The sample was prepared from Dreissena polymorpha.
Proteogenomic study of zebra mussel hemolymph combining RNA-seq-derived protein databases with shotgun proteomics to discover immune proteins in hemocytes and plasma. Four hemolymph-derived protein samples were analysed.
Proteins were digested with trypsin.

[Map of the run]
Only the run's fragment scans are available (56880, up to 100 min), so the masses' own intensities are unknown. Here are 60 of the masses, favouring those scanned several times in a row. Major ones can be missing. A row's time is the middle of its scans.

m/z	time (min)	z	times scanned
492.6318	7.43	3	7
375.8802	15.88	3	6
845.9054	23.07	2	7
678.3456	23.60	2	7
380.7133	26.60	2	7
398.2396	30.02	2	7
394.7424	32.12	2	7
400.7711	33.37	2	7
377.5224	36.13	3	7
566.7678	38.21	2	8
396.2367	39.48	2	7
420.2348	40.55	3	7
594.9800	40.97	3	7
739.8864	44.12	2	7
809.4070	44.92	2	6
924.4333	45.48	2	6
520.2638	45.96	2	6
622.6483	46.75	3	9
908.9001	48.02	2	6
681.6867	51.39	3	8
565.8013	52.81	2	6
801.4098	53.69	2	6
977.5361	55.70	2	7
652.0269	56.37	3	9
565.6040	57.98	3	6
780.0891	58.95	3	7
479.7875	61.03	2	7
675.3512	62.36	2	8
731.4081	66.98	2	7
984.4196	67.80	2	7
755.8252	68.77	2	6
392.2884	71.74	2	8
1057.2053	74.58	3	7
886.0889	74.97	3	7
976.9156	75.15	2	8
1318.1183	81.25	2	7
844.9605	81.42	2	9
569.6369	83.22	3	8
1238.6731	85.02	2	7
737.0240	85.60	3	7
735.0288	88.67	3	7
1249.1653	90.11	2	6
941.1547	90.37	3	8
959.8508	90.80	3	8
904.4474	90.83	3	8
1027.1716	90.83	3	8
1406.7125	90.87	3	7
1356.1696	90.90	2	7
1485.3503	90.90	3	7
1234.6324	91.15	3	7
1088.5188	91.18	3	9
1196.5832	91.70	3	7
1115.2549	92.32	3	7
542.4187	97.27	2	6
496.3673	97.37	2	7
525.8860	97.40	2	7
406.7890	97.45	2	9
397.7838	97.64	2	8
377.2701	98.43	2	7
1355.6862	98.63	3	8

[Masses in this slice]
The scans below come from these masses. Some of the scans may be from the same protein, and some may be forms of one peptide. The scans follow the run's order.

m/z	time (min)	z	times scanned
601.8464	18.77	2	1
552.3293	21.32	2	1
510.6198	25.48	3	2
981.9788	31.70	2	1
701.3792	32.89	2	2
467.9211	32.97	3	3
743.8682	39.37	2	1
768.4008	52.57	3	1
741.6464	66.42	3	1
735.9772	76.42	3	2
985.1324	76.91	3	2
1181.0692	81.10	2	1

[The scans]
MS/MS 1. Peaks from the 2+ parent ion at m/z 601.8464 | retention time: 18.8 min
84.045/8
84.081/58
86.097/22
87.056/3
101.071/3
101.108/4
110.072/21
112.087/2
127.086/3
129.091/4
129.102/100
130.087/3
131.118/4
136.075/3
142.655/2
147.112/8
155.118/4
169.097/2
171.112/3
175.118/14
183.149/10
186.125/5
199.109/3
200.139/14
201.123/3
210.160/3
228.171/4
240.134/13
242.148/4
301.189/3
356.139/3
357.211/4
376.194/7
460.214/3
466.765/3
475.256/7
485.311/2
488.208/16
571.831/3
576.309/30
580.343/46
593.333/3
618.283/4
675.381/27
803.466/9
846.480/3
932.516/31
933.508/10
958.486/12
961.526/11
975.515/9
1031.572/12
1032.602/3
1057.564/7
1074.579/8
Peptide call: KVEK(+43.01)VTVSNR (confidence 0.90)
Fragment ions:
imm E-H2O: 84.045
imm K-NH3: 84.081
imm N: 87.056
a(1): 101.108
imm R-NH3: 112.087
y(1): 175.118
b(2)-H2O: 210.160
b(2): 228.171
b(3): 357.211
y(3): 376.194
y(4): 475.256
y(5): 576.309
prec-NH3^2: 593.333
y(6): 675.381
y(7): 846.480
y(8)-NH3: 958.486
y(8): 975.515
y(9)-NH3: 1057.564
y(9): 1074.579

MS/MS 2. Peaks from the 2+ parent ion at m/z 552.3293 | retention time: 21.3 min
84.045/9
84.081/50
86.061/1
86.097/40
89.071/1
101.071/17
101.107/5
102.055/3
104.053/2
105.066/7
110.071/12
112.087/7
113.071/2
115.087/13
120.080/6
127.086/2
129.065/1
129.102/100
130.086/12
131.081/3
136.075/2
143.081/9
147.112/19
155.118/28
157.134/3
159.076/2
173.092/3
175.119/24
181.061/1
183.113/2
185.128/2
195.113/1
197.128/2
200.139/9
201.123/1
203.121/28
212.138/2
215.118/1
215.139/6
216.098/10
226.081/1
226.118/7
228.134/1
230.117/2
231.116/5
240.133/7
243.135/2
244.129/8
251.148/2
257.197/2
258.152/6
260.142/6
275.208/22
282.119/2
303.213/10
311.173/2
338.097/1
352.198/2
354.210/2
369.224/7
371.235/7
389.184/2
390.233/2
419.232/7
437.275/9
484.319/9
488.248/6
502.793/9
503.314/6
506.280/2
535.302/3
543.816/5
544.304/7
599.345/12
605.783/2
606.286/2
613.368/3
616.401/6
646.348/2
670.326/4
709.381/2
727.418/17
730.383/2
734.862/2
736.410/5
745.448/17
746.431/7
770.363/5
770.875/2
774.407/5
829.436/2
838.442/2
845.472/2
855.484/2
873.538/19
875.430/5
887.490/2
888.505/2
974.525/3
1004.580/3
Peptide call: VMKEILDKK (confidence 0.99)
Fragment ions:
imm E-H2O: 84.045
imm K-NH3: 84.081
imm L/I: 86.097
imm K: 101.107
imm E: 102.055
imm M: 104.053
y(1)-H2O: 129.102
y(1)-NH3: 130.086
y(1): 147.112
a(2): 203.121
b(2): 231.116
y(2)-H2O: 257.197
y(2): 275.208
internal MKE: 389.184
y(3): 390.233
y(7)^2: 437.275
b(4): 488.248
y(8)^2: 502.793
y(4): 503.314
prec-NH3^2: 543.816
y(5): 616.401
y(6): 745.448
b(7): 829.436
y(7): 873.538
y(8): 1004.580

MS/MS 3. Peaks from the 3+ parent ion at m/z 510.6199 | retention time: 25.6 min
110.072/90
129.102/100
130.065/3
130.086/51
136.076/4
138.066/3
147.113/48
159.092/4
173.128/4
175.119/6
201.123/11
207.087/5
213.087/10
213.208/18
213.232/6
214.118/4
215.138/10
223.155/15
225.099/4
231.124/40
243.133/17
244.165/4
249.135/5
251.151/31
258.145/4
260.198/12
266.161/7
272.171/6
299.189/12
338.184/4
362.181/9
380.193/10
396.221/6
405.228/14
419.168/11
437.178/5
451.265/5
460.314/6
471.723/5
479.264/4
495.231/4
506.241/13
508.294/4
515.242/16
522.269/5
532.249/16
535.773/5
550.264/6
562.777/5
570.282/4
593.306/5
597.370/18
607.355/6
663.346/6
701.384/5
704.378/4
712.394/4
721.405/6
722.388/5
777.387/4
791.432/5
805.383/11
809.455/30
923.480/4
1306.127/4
Peptide call: KHLEVNPDHSIIK (confidence 0.99)
Fragment ions:
imm H: 110.072
y(1)-H2O: 129.102
y(1)-NH3: 130.086
y(1): 147.113
internal SI-CO: 173.128
internal SI: 201.123
internal HS-H2O: 207.087
internal PD: 213.087
internal VN: 214.118
internal LE-CO: 215.138
internal HL-CO: 223.155
internal HS: 225.099
internal LE: 243.133
b(2)-NH3: 249.135
internal HL: 251.151
y(2): 260.198
b(2): 266.161
y(5)^2: 299.189
internal HSI: 338.184
internal HLE-H2O: 362.181
internal HLE: 380.193
y(7)-H2O^2: 396.221
y(7)^2: 405.228
internal PDHS: 437.178
internal HSII: 451.265
y(4): 460.314
internal HLEV: 479.264
b(4): 508.294
b(9)^2: 535.773
internal PDHSI: 550.264
b(10)-H2O^2: 570.282
y(5): 597.370
b(5): 607.355
internal PDHSII: 663.346
y(12)^2: 701.384
b(6)-NH3: 704.378
y(6): 712.394
b(6): 721.405
y(7)-H2O: 791.432
y(7): 809.455
y(8): 923.480

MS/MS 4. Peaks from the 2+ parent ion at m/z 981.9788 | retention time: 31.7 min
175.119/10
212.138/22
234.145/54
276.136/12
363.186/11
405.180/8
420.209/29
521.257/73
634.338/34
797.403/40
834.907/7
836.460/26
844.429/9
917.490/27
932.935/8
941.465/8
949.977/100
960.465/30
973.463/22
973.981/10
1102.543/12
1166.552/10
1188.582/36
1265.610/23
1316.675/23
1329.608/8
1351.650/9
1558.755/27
Peptide call: M(+15.99)KENQKDIYYITGESK (confidence 0.99)
Fragment ions:
b(2)-CH4SO: 212.138
y(2): 234.145
b(2): 276.136
y(3): 363.186
b(3): 405.180
y(4): 420.209
y(5): 521.257
y(6): 634.338
y(7): 797.403
prec-CH4SO^2: 949.977
y(8): 960.465
prec-NH3^2: 973.463
b(9): 1166.552
y(10): 1188.582
b(10)-CH4SO: 1265.610
y(11): 1316.675
b(10): 1329.608
y(13): 1558.755

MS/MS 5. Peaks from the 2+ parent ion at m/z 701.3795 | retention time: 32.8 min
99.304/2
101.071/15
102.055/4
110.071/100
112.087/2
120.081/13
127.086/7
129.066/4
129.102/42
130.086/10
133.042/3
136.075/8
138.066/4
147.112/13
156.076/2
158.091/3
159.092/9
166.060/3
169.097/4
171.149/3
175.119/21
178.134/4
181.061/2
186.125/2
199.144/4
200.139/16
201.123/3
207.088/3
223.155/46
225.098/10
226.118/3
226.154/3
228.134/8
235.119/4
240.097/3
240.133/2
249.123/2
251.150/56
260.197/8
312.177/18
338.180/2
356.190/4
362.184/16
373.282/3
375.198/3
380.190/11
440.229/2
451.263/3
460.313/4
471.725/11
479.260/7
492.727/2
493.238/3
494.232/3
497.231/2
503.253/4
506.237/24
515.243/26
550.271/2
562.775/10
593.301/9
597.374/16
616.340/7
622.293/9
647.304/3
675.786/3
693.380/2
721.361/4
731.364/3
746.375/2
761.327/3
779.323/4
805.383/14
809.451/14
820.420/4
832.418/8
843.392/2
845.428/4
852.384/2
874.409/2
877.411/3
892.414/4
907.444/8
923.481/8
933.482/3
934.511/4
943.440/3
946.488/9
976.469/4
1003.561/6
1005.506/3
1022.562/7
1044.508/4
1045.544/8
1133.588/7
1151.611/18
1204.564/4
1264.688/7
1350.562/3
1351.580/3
Against scan 3, the neutral mass is about 128.09 Da lighter. The peaks in common include scan 3's y(1), y(2), y(4), y(5) and y(7). Moved by the same mass, divided by the ion's charge: scan 3's b(5) to 479.260 (b(4) here), b(6) to 593.301 (b(5) here), b(9)^2 to 471.725 (b(8)^2 here).
Peptide call: HLEVNPDHSIIK (confidence 0.99)
Fragment ions:
imm E: 102.055
imm H: 110.071
y(1)-H2O: 129.102
y(1)-NH3: 130.086
y(1): 147.112
internal SI: 201.123
internal HS-H2O: 207.088
a(2): 223.155
internal HS: 225.098
b(2): 251.150
y(2): 260.197
internal HSI: 338.180
b(3)-H2O: 362.184
y(3): 373.282
b(3): 380.190
a(4): 451.263
y(4): 460.313
b(8)^2: 471.725
b(4): 479.260
b(9)-H2O^2: 506.237
b(9)^2: 515.243
b(10)-H2O^2: 562.775
b(5): 593.301
y(5): 597.374
b(7): 805.383
y(7): 809.451
y(9): 1022.562
y(10)-H2O: 1133.588
y(10): 1151.611
y(11): 1264.688
Likely interfering peptide: KATM(+15.99)QFEQC(+57.02)QTDLQAER [z=3] - y(1) 175.119, b(2) 200.139, y(3) 375.198, y(4) 503.253, y(5) 616.340, y(6) 731.364, y(7) 832.418

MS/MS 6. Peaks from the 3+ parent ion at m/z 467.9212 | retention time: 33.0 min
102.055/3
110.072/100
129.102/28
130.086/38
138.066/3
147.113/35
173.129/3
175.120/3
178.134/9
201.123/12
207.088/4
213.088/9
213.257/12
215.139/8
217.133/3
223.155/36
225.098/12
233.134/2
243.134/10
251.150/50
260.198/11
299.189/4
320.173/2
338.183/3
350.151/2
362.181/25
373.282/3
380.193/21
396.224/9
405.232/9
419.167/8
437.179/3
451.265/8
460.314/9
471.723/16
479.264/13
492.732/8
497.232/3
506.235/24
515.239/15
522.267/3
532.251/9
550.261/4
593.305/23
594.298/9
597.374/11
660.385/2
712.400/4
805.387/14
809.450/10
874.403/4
The same neutral mass as scan 5, in a different charge state and at about the same time. Recurring here: that scan's b(8)^2, b(9)^2, y(1), y(2), y(3), y(4), y(5) and y(7).
Peptide call: HLEVNPDHSIIK (confidence 0.99)
Fragment ions:
imm E: 102.055
imm H: 110.072
y(1)-H2O: 129.102
y(1)-NH3: 130.086
y(1): 147.113
internal SI-CO: 173.129
internal SI: 201.123
internal HS-H2O: 207.088
internal PD: 213.088
internal LE-CO: 215.139
a(2): 223.155
internal HS: 225.098
internal LE: 243.134
b(2): 251.150
y(2): 260.198
y(5)^2: 299.189
internal HSI-H2O: 320.173
internal HSI: 338.183
b(3)-H2O: 362.181
y(3): 373.282
b(3): 380.193
y(7)-H2O^2: 396.224
y(7)^2: 405.232
internal PDHS: 437.179
a(4): 451.265
y(4): 460.314
b(8)^2: 471.723
b(4): 479.264
b(9)-H2O^2: 506.235
b(9)^2: 515.239
internal PDHSI: 550.261
b(5): 593.305
y(5): 597.374
y(6): 712.400
b(7): 805.387
y(7): 809.450

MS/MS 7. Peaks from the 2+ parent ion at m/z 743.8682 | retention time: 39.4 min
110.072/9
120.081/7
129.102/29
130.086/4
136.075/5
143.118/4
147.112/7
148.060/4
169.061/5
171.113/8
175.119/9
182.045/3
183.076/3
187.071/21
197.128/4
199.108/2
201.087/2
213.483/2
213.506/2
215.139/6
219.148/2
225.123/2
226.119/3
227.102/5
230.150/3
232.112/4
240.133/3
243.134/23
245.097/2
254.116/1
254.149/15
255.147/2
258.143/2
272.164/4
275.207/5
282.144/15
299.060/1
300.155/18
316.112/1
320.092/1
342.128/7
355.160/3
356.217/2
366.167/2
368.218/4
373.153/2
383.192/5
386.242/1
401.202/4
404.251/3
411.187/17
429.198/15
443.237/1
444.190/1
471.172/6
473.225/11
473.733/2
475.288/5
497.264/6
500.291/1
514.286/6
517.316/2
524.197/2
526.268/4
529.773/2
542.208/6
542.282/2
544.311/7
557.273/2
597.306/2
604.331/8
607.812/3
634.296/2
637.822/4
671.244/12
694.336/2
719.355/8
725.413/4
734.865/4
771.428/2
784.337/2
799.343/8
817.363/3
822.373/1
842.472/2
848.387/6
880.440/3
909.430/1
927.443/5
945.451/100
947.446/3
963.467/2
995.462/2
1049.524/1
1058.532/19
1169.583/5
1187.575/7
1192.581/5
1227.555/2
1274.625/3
Peptide call: EGLELPEDEAEKK (confidence 0.99)
Fragment ions:
y(1)-H2O: 129.102
y(1)-NH3: 130.086
internal GL-CO: 143.118
y(1): 147.112
b(2)-H2O: 169.061
internal GL: 171.113
internal EA-H2O: 183.076
b(2): 187.071
internal PE-CO: 199.108
internal EA: 201.087
internal LE-CO: 215.139
internal LE-H2O: 225.123
internal PE: 227.102
internal EK-CO: 230.150
internal EK-H2O: 240.133
internal LE: 243.134
internal EK: 258.143
a(3): 272.164
y(2): 275.207
b(3)-H2O: 282.144
b(3): 300.155
internal DEA: 316.112
internal PED: 342.128
internal LEL: 356.217
y(3)-H2O: 386.242
a(4): 401.202
y(3): 404.251
b(4)-H2O: 411.187
b(4): 429.198
internal PEDE: 471.172
y(8)^2: 473.225
y(4): 475.288
a(5): 514.286
y(9)^2: 529.773
internal PEDEA: 542.208
b(5): 542.282
y(5): 604.331
y(6): 719.355
prec-H2O^2: 734.865
y(8)-H2O: 927.443
y(8): 945.451
y(9): 1058.532
y(10): 1187.575

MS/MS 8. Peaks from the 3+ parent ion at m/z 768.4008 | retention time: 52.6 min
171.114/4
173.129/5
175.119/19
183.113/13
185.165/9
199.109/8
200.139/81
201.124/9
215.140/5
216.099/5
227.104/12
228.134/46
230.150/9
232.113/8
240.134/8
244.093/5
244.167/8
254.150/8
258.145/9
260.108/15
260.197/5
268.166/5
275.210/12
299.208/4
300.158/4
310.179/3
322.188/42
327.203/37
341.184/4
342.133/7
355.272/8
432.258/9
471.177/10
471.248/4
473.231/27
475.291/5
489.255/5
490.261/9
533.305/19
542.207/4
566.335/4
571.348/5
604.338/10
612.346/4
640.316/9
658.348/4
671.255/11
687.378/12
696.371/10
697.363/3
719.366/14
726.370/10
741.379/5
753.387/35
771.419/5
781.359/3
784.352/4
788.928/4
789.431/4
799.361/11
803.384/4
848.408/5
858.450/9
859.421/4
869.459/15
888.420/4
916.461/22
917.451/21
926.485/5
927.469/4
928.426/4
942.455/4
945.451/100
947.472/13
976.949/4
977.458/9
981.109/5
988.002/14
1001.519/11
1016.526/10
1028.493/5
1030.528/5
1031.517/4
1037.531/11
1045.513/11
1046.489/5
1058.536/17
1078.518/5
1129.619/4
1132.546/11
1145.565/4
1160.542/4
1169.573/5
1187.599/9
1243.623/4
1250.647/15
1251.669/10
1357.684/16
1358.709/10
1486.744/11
Peptide call: NLVC(+57.02)VTKEGLELPEDEAEKK selected as M+2 (confidence 0.99)
Fragment ions:
internal GL: 171.114
internal VT-CO: 173.129
internal VT-H2O: 183.113
internal PE-CO: 199.109
a(2): 200.139
internal VT: 201.124
internal PE: 227.104
b(2): 228.134
internal TK: 230.150
internal VC(+57.02)-CO: 232.113
internal KE-H2O: 240.134
internal KE: 258.145
internal VC(+57.02): 260.108
y(2): 275.210
a(3): 299.208
internal EGL: 300.158
b(3)-NH3: 310.179
b(3): 327.203
internal PED: 342.133
internal PEDE: 471.177
y(8)^2: 473.231
y(4): 475.291
internal C(+57.02)VTK: 489.255
y(5): 604.338
internal PEDEAE: 671.255
y(6): 719.366
y(7): 848.408
y(15)^2: 858.450
b(8)-H2O: 926.485
b(8)-NH3: 927.469
y(8)-NH3: 928.426
y(8): 945.451
y(17)^2: 988.002
b(9): 1001.519
y(18)^2: 1037.531
y(9): 1058.536
y(10)-H2O: 1169.573
y(10): 1187.599
b(11): 1243.623
y(12): 1357.684
y(13): 1486.744

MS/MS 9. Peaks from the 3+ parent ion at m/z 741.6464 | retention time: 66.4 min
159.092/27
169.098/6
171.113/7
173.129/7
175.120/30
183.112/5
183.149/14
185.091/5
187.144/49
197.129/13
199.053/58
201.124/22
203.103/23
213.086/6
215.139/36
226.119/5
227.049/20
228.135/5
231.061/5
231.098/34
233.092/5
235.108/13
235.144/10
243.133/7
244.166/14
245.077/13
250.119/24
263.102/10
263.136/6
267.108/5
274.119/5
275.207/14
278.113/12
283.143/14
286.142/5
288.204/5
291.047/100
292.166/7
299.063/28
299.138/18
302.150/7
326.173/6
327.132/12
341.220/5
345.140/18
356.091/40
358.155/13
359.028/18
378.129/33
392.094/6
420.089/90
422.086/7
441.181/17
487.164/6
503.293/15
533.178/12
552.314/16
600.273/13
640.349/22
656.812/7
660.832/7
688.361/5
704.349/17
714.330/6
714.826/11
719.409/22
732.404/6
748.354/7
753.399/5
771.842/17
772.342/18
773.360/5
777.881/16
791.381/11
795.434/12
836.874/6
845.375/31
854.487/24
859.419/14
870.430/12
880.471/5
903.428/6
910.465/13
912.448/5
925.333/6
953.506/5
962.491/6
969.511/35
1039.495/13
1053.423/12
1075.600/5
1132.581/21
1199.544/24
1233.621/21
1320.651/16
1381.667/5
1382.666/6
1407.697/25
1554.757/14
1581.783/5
Peptide call: C(+57.02)MELFDDIC(+57.02)EDKDNYKK (confidence 0.90)
Fragment ions:
y(2): 275.207
y(4): 552.314
y(9)^2: 600.273
y(10)^2: 656.812
y(11)^2: 714.330
y(11)^2 iso1: 714.826
y(12)^2: 771.842
y(12)^2 iso1: 772.342
y(6): 795.434
y(13)-NH3^2: 836.874
y(13)^2: 845.375
y(7): 910.465
y(8): 1039.495
y(9): 1199.544

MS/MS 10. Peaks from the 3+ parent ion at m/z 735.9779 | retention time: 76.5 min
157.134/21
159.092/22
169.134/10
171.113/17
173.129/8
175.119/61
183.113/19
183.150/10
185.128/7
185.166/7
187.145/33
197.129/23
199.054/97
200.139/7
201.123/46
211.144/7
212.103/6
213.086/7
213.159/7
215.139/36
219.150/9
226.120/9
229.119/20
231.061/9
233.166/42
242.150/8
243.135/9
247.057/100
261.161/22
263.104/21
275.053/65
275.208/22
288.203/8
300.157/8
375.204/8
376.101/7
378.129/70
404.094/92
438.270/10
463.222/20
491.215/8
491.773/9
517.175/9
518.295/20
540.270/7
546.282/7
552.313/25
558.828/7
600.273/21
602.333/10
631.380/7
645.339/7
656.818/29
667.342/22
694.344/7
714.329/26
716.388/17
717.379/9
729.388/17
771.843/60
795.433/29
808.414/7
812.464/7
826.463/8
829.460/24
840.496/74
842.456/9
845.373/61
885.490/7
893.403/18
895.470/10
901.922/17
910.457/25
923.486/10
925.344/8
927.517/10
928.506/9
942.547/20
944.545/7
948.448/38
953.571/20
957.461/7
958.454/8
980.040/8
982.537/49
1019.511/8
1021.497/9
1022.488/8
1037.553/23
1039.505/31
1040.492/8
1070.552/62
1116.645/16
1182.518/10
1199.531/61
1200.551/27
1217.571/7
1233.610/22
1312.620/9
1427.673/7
Against scan 9, this peptide measures about 17.01 Da lighter. Shared peaks include scan 9's y(7), y(8), y(9), y(9)^2, y(10)^2, y(11)^2, y(12)^2 and y(13)^2.
Peptide call: C(+39.99)MELFDDIC(+57.02)EDKDNYKK (confidence 0.75)
Fragment ions:
a(2): 247.057
b(2): 275.053
y(2): 275.208
a(3): 376.101
internal FDD: 378.129
b(3): 404.094
y(3): 438.270
internal LFDD: 491.215
b(4): 517.175
y(4): 552.313
y(9)^2: 600.273
y(10)^2: 656.818
y(5): 667.342
y(11)^2: 714.329
y(12)^2: 771.843
y(6): 795.433
y(13)^2: 845.373
y(14)-NH3^2: 893.403
y(14)^2: 901.922
y(7): 910.457
y(8)-H2O: 1021.497
y(8)-NH3: 1022.488
y(8): 1039.505
y(9)-NH3: 1182.518
y(9): 1199.531
y(10): 1312.620

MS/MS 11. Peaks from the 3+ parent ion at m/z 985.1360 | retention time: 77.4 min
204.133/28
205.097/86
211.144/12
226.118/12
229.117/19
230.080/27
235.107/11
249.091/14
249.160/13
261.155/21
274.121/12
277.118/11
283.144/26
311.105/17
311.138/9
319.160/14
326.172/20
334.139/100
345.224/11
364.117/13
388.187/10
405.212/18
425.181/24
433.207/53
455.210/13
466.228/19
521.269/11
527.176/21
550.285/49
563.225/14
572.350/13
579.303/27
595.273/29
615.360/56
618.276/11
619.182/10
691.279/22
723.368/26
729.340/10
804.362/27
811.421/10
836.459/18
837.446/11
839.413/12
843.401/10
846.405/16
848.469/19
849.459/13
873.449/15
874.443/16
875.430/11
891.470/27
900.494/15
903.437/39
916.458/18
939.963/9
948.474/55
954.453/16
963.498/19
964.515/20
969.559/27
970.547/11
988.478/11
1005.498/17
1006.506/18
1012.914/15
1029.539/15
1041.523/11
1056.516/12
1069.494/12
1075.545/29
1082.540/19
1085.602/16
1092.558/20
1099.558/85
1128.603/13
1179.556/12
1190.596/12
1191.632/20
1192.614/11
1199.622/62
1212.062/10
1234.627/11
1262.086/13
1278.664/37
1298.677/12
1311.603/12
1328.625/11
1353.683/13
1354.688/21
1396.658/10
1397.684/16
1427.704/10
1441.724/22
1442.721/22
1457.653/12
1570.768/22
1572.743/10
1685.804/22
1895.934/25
Peptide call: GFEVVYM(+15.99)TDPIDEYSVQQLKEFDGK (confidence 0.99)
Fragment ions:
y(2): 204.133
b(2): 205.097
y(3): 319.160
internal DPI: 326.172
b(3): 334.139
internal M(+15.99)TD: 364.117
a(4): 405.212
b(4): 433.207
internal PIDE: 455.210
y(4): 466.228
internal YM(+15.99)TD: 527.176
y(5): 595.273
internal PIDEY: 618.276
y(6): 723.368
y(7): 836.459
y(14)^2: 843.401
y(16)-NH3^2: 939.963
y(16)^2: 948.474
y(8): 964.515
y(18)^2: 1056.516
y(9)-NH3: 1075.545
y(9): 1092.558
y(10): 1191.632
y(11): 1278.664
y(12): 1441.724
y(12) iso1: 1442.721
y(13): 1570.768
y(14): 1685.804
y(16): 1895.934

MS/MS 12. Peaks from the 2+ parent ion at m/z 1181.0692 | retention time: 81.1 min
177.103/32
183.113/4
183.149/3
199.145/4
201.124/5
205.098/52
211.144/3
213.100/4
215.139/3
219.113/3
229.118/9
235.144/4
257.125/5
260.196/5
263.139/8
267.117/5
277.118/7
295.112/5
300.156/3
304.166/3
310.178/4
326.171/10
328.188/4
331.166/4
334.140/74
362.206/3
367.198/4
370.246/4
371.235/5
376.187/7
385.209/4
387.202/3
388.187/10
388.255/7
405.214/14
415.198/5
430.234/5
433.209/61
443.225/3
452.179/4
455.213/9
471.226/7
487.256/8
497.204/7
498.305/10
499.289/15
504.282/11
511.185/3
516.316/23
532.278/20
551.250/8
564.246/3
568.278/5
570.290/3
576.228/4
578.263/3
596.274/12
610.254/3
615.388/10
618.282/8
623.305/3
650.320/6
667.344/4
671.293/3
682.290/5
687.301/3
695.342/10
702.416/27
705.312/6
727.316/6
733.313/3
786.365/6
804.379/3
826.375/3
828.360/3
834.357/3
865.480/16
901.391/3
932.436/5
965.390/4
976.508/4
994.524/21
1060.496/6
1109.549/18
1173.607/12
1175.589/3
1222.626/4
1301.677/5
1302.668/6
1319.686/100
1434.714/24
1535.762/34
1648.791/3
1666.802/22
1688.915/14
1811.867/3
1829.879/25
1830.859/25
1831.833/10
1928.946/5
Against scan 11, the neutral mass is about 592.26 Da lighter. Shared peaks include scan 11's b(2), b(3) and b(4).
Peptide call: GFEVVYMTDPIDEYSVQQLK (confidence 0.99)
Fragment ions:
a(2): 177.103
internal PI-CO: 183.149
internal VV: 199.145
internal EV-CO: 201.124
b(2): 205.098
internal PI: 211.144
internal EV: 229.118
internal VY-CO: 235.144
internal QQ: 257.125
y(2): 260.196
internal VY: 263.139
internal YM-CO: 267.117
internal FE: 277.118
internal YM: 295.112
internal EVV-H2O: 310.178
internal DPI: 326.171
internal EVV: 328.188
b(3): 334.140
internal VVY: 362.206
y(3)-H2O: 370.246
internal FEV: 376.187
y(3): 388.255
a(4): 405.214
b(4)-H2O: 415.198
b(4): 433.209
internal SVQQ: 443.225
internal PIDE: 455.213
y(4)-H2O: 498.305
y(4)-NH3: 499.289
a(5): 504.282
internal YMTD: 511.185
y(4): 516.316
b(5): 532.278
y(5): 615.388
internal PIDEY: 618.282
a(6): 667.344
b(6): 695.342
y(6): 702.416
internal PIDEYS: 705.312
b(7): 826.375
y(7): 865.480
y(8)-H2O: 976.508
y(8): 994.524
y(9): 1109.549
y(10): 1222.626
y(11)-H2O: 1301.677
y(11)-NH3: 1302.668
y(11): 1319.686
y(12): 1434.714
y(13): 1535.762
y(14)-H2O: 1648.791
y(14): 1666.802
y(15)-H2O: 1811.867
y(15): 1829.879
y(16): 1928.946

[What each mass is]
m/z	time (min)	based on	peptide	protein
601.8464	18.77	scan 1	KVEK(+43.01)VTVSNR	Histidine kinase/HSP90-like ATPase domain-containing protein (A0A9D4L5F0)
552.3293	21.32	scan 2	VMKEILDKK	Histidine kinase/HSP90-like ATPase domain-containing protein (A0A9D4L5F0)
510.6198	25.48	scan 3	KHLEVNPDHSIIK	Histidine kinase/HSP90-like ATPase domain-containing protein (A0A9D4L5F0)
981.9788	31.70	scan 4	M(+15.99)KENQKDIYYITGESK	Histidine kinase/HSP90-like ATPase domain-containing protein (A0A9D4L5F0)
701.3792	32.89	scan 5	HLEVNPDHSIIK	Histidine kinase/HSP90-like ATPase domain-containing protein (A0A9D4L5F0)
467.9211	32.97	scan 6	HLEVNPDHSIIK	Histidine kinase/HSP90-like ATPase domain-containing protein (A0A9D4L5F0)
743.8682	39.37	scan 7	EGLELPEDEAEKK	Histidine kinase/HSP90-like ATPase domain-containing protein (A0A9D4L5F0)
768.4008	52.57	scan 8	NLVC(+57.02)VTKEGLELPEDEAEKK selected as M+2	Histidine kinase/HSP90-like ATPase domain-containing protein (A0A9D4L5F0)
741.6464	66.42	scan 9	C(+57.02)MELFDDIC(+57.02)EDKDNYKK	Histidine kinase/HSP90-like ATPase domain-containing protein (A0A9D4L5F0)
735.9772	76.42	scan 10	C(+39.99)MELFDDIC(+57.02)EDKDNYKK (uncertain)	Histidine kinase/HSP90-like ATPase domain-containing protein (A0A9D4L5F0), if the peptide is right
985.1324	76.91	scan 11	GFEVVYM(+15.99)TDPIDEYSVQQLKEFDGK	Histidine kinase/HSP90-like ATPase domain-containing protein (A0A9D4L5F0)
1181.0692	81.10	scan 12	GFEVVYMTDPIDEYSVQQLK	Histidine kinase/HSP90-like ATPase domain-containing protein (A0A9D4L5F0)

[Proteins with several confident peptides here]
- Scans 1, 2, 3, 4, 5, 6, 7, 8, 9, 11 and 12: 10 peptides of Histidine kinase/HSP90-like ATPase domain-containing protein (DPMN_094843, A0A9D4L5F0). These scans cover residues 410-426, 474-489, 505-549, 564-581 and 622-634 of its 724 residues. Scan 10 may belong here too.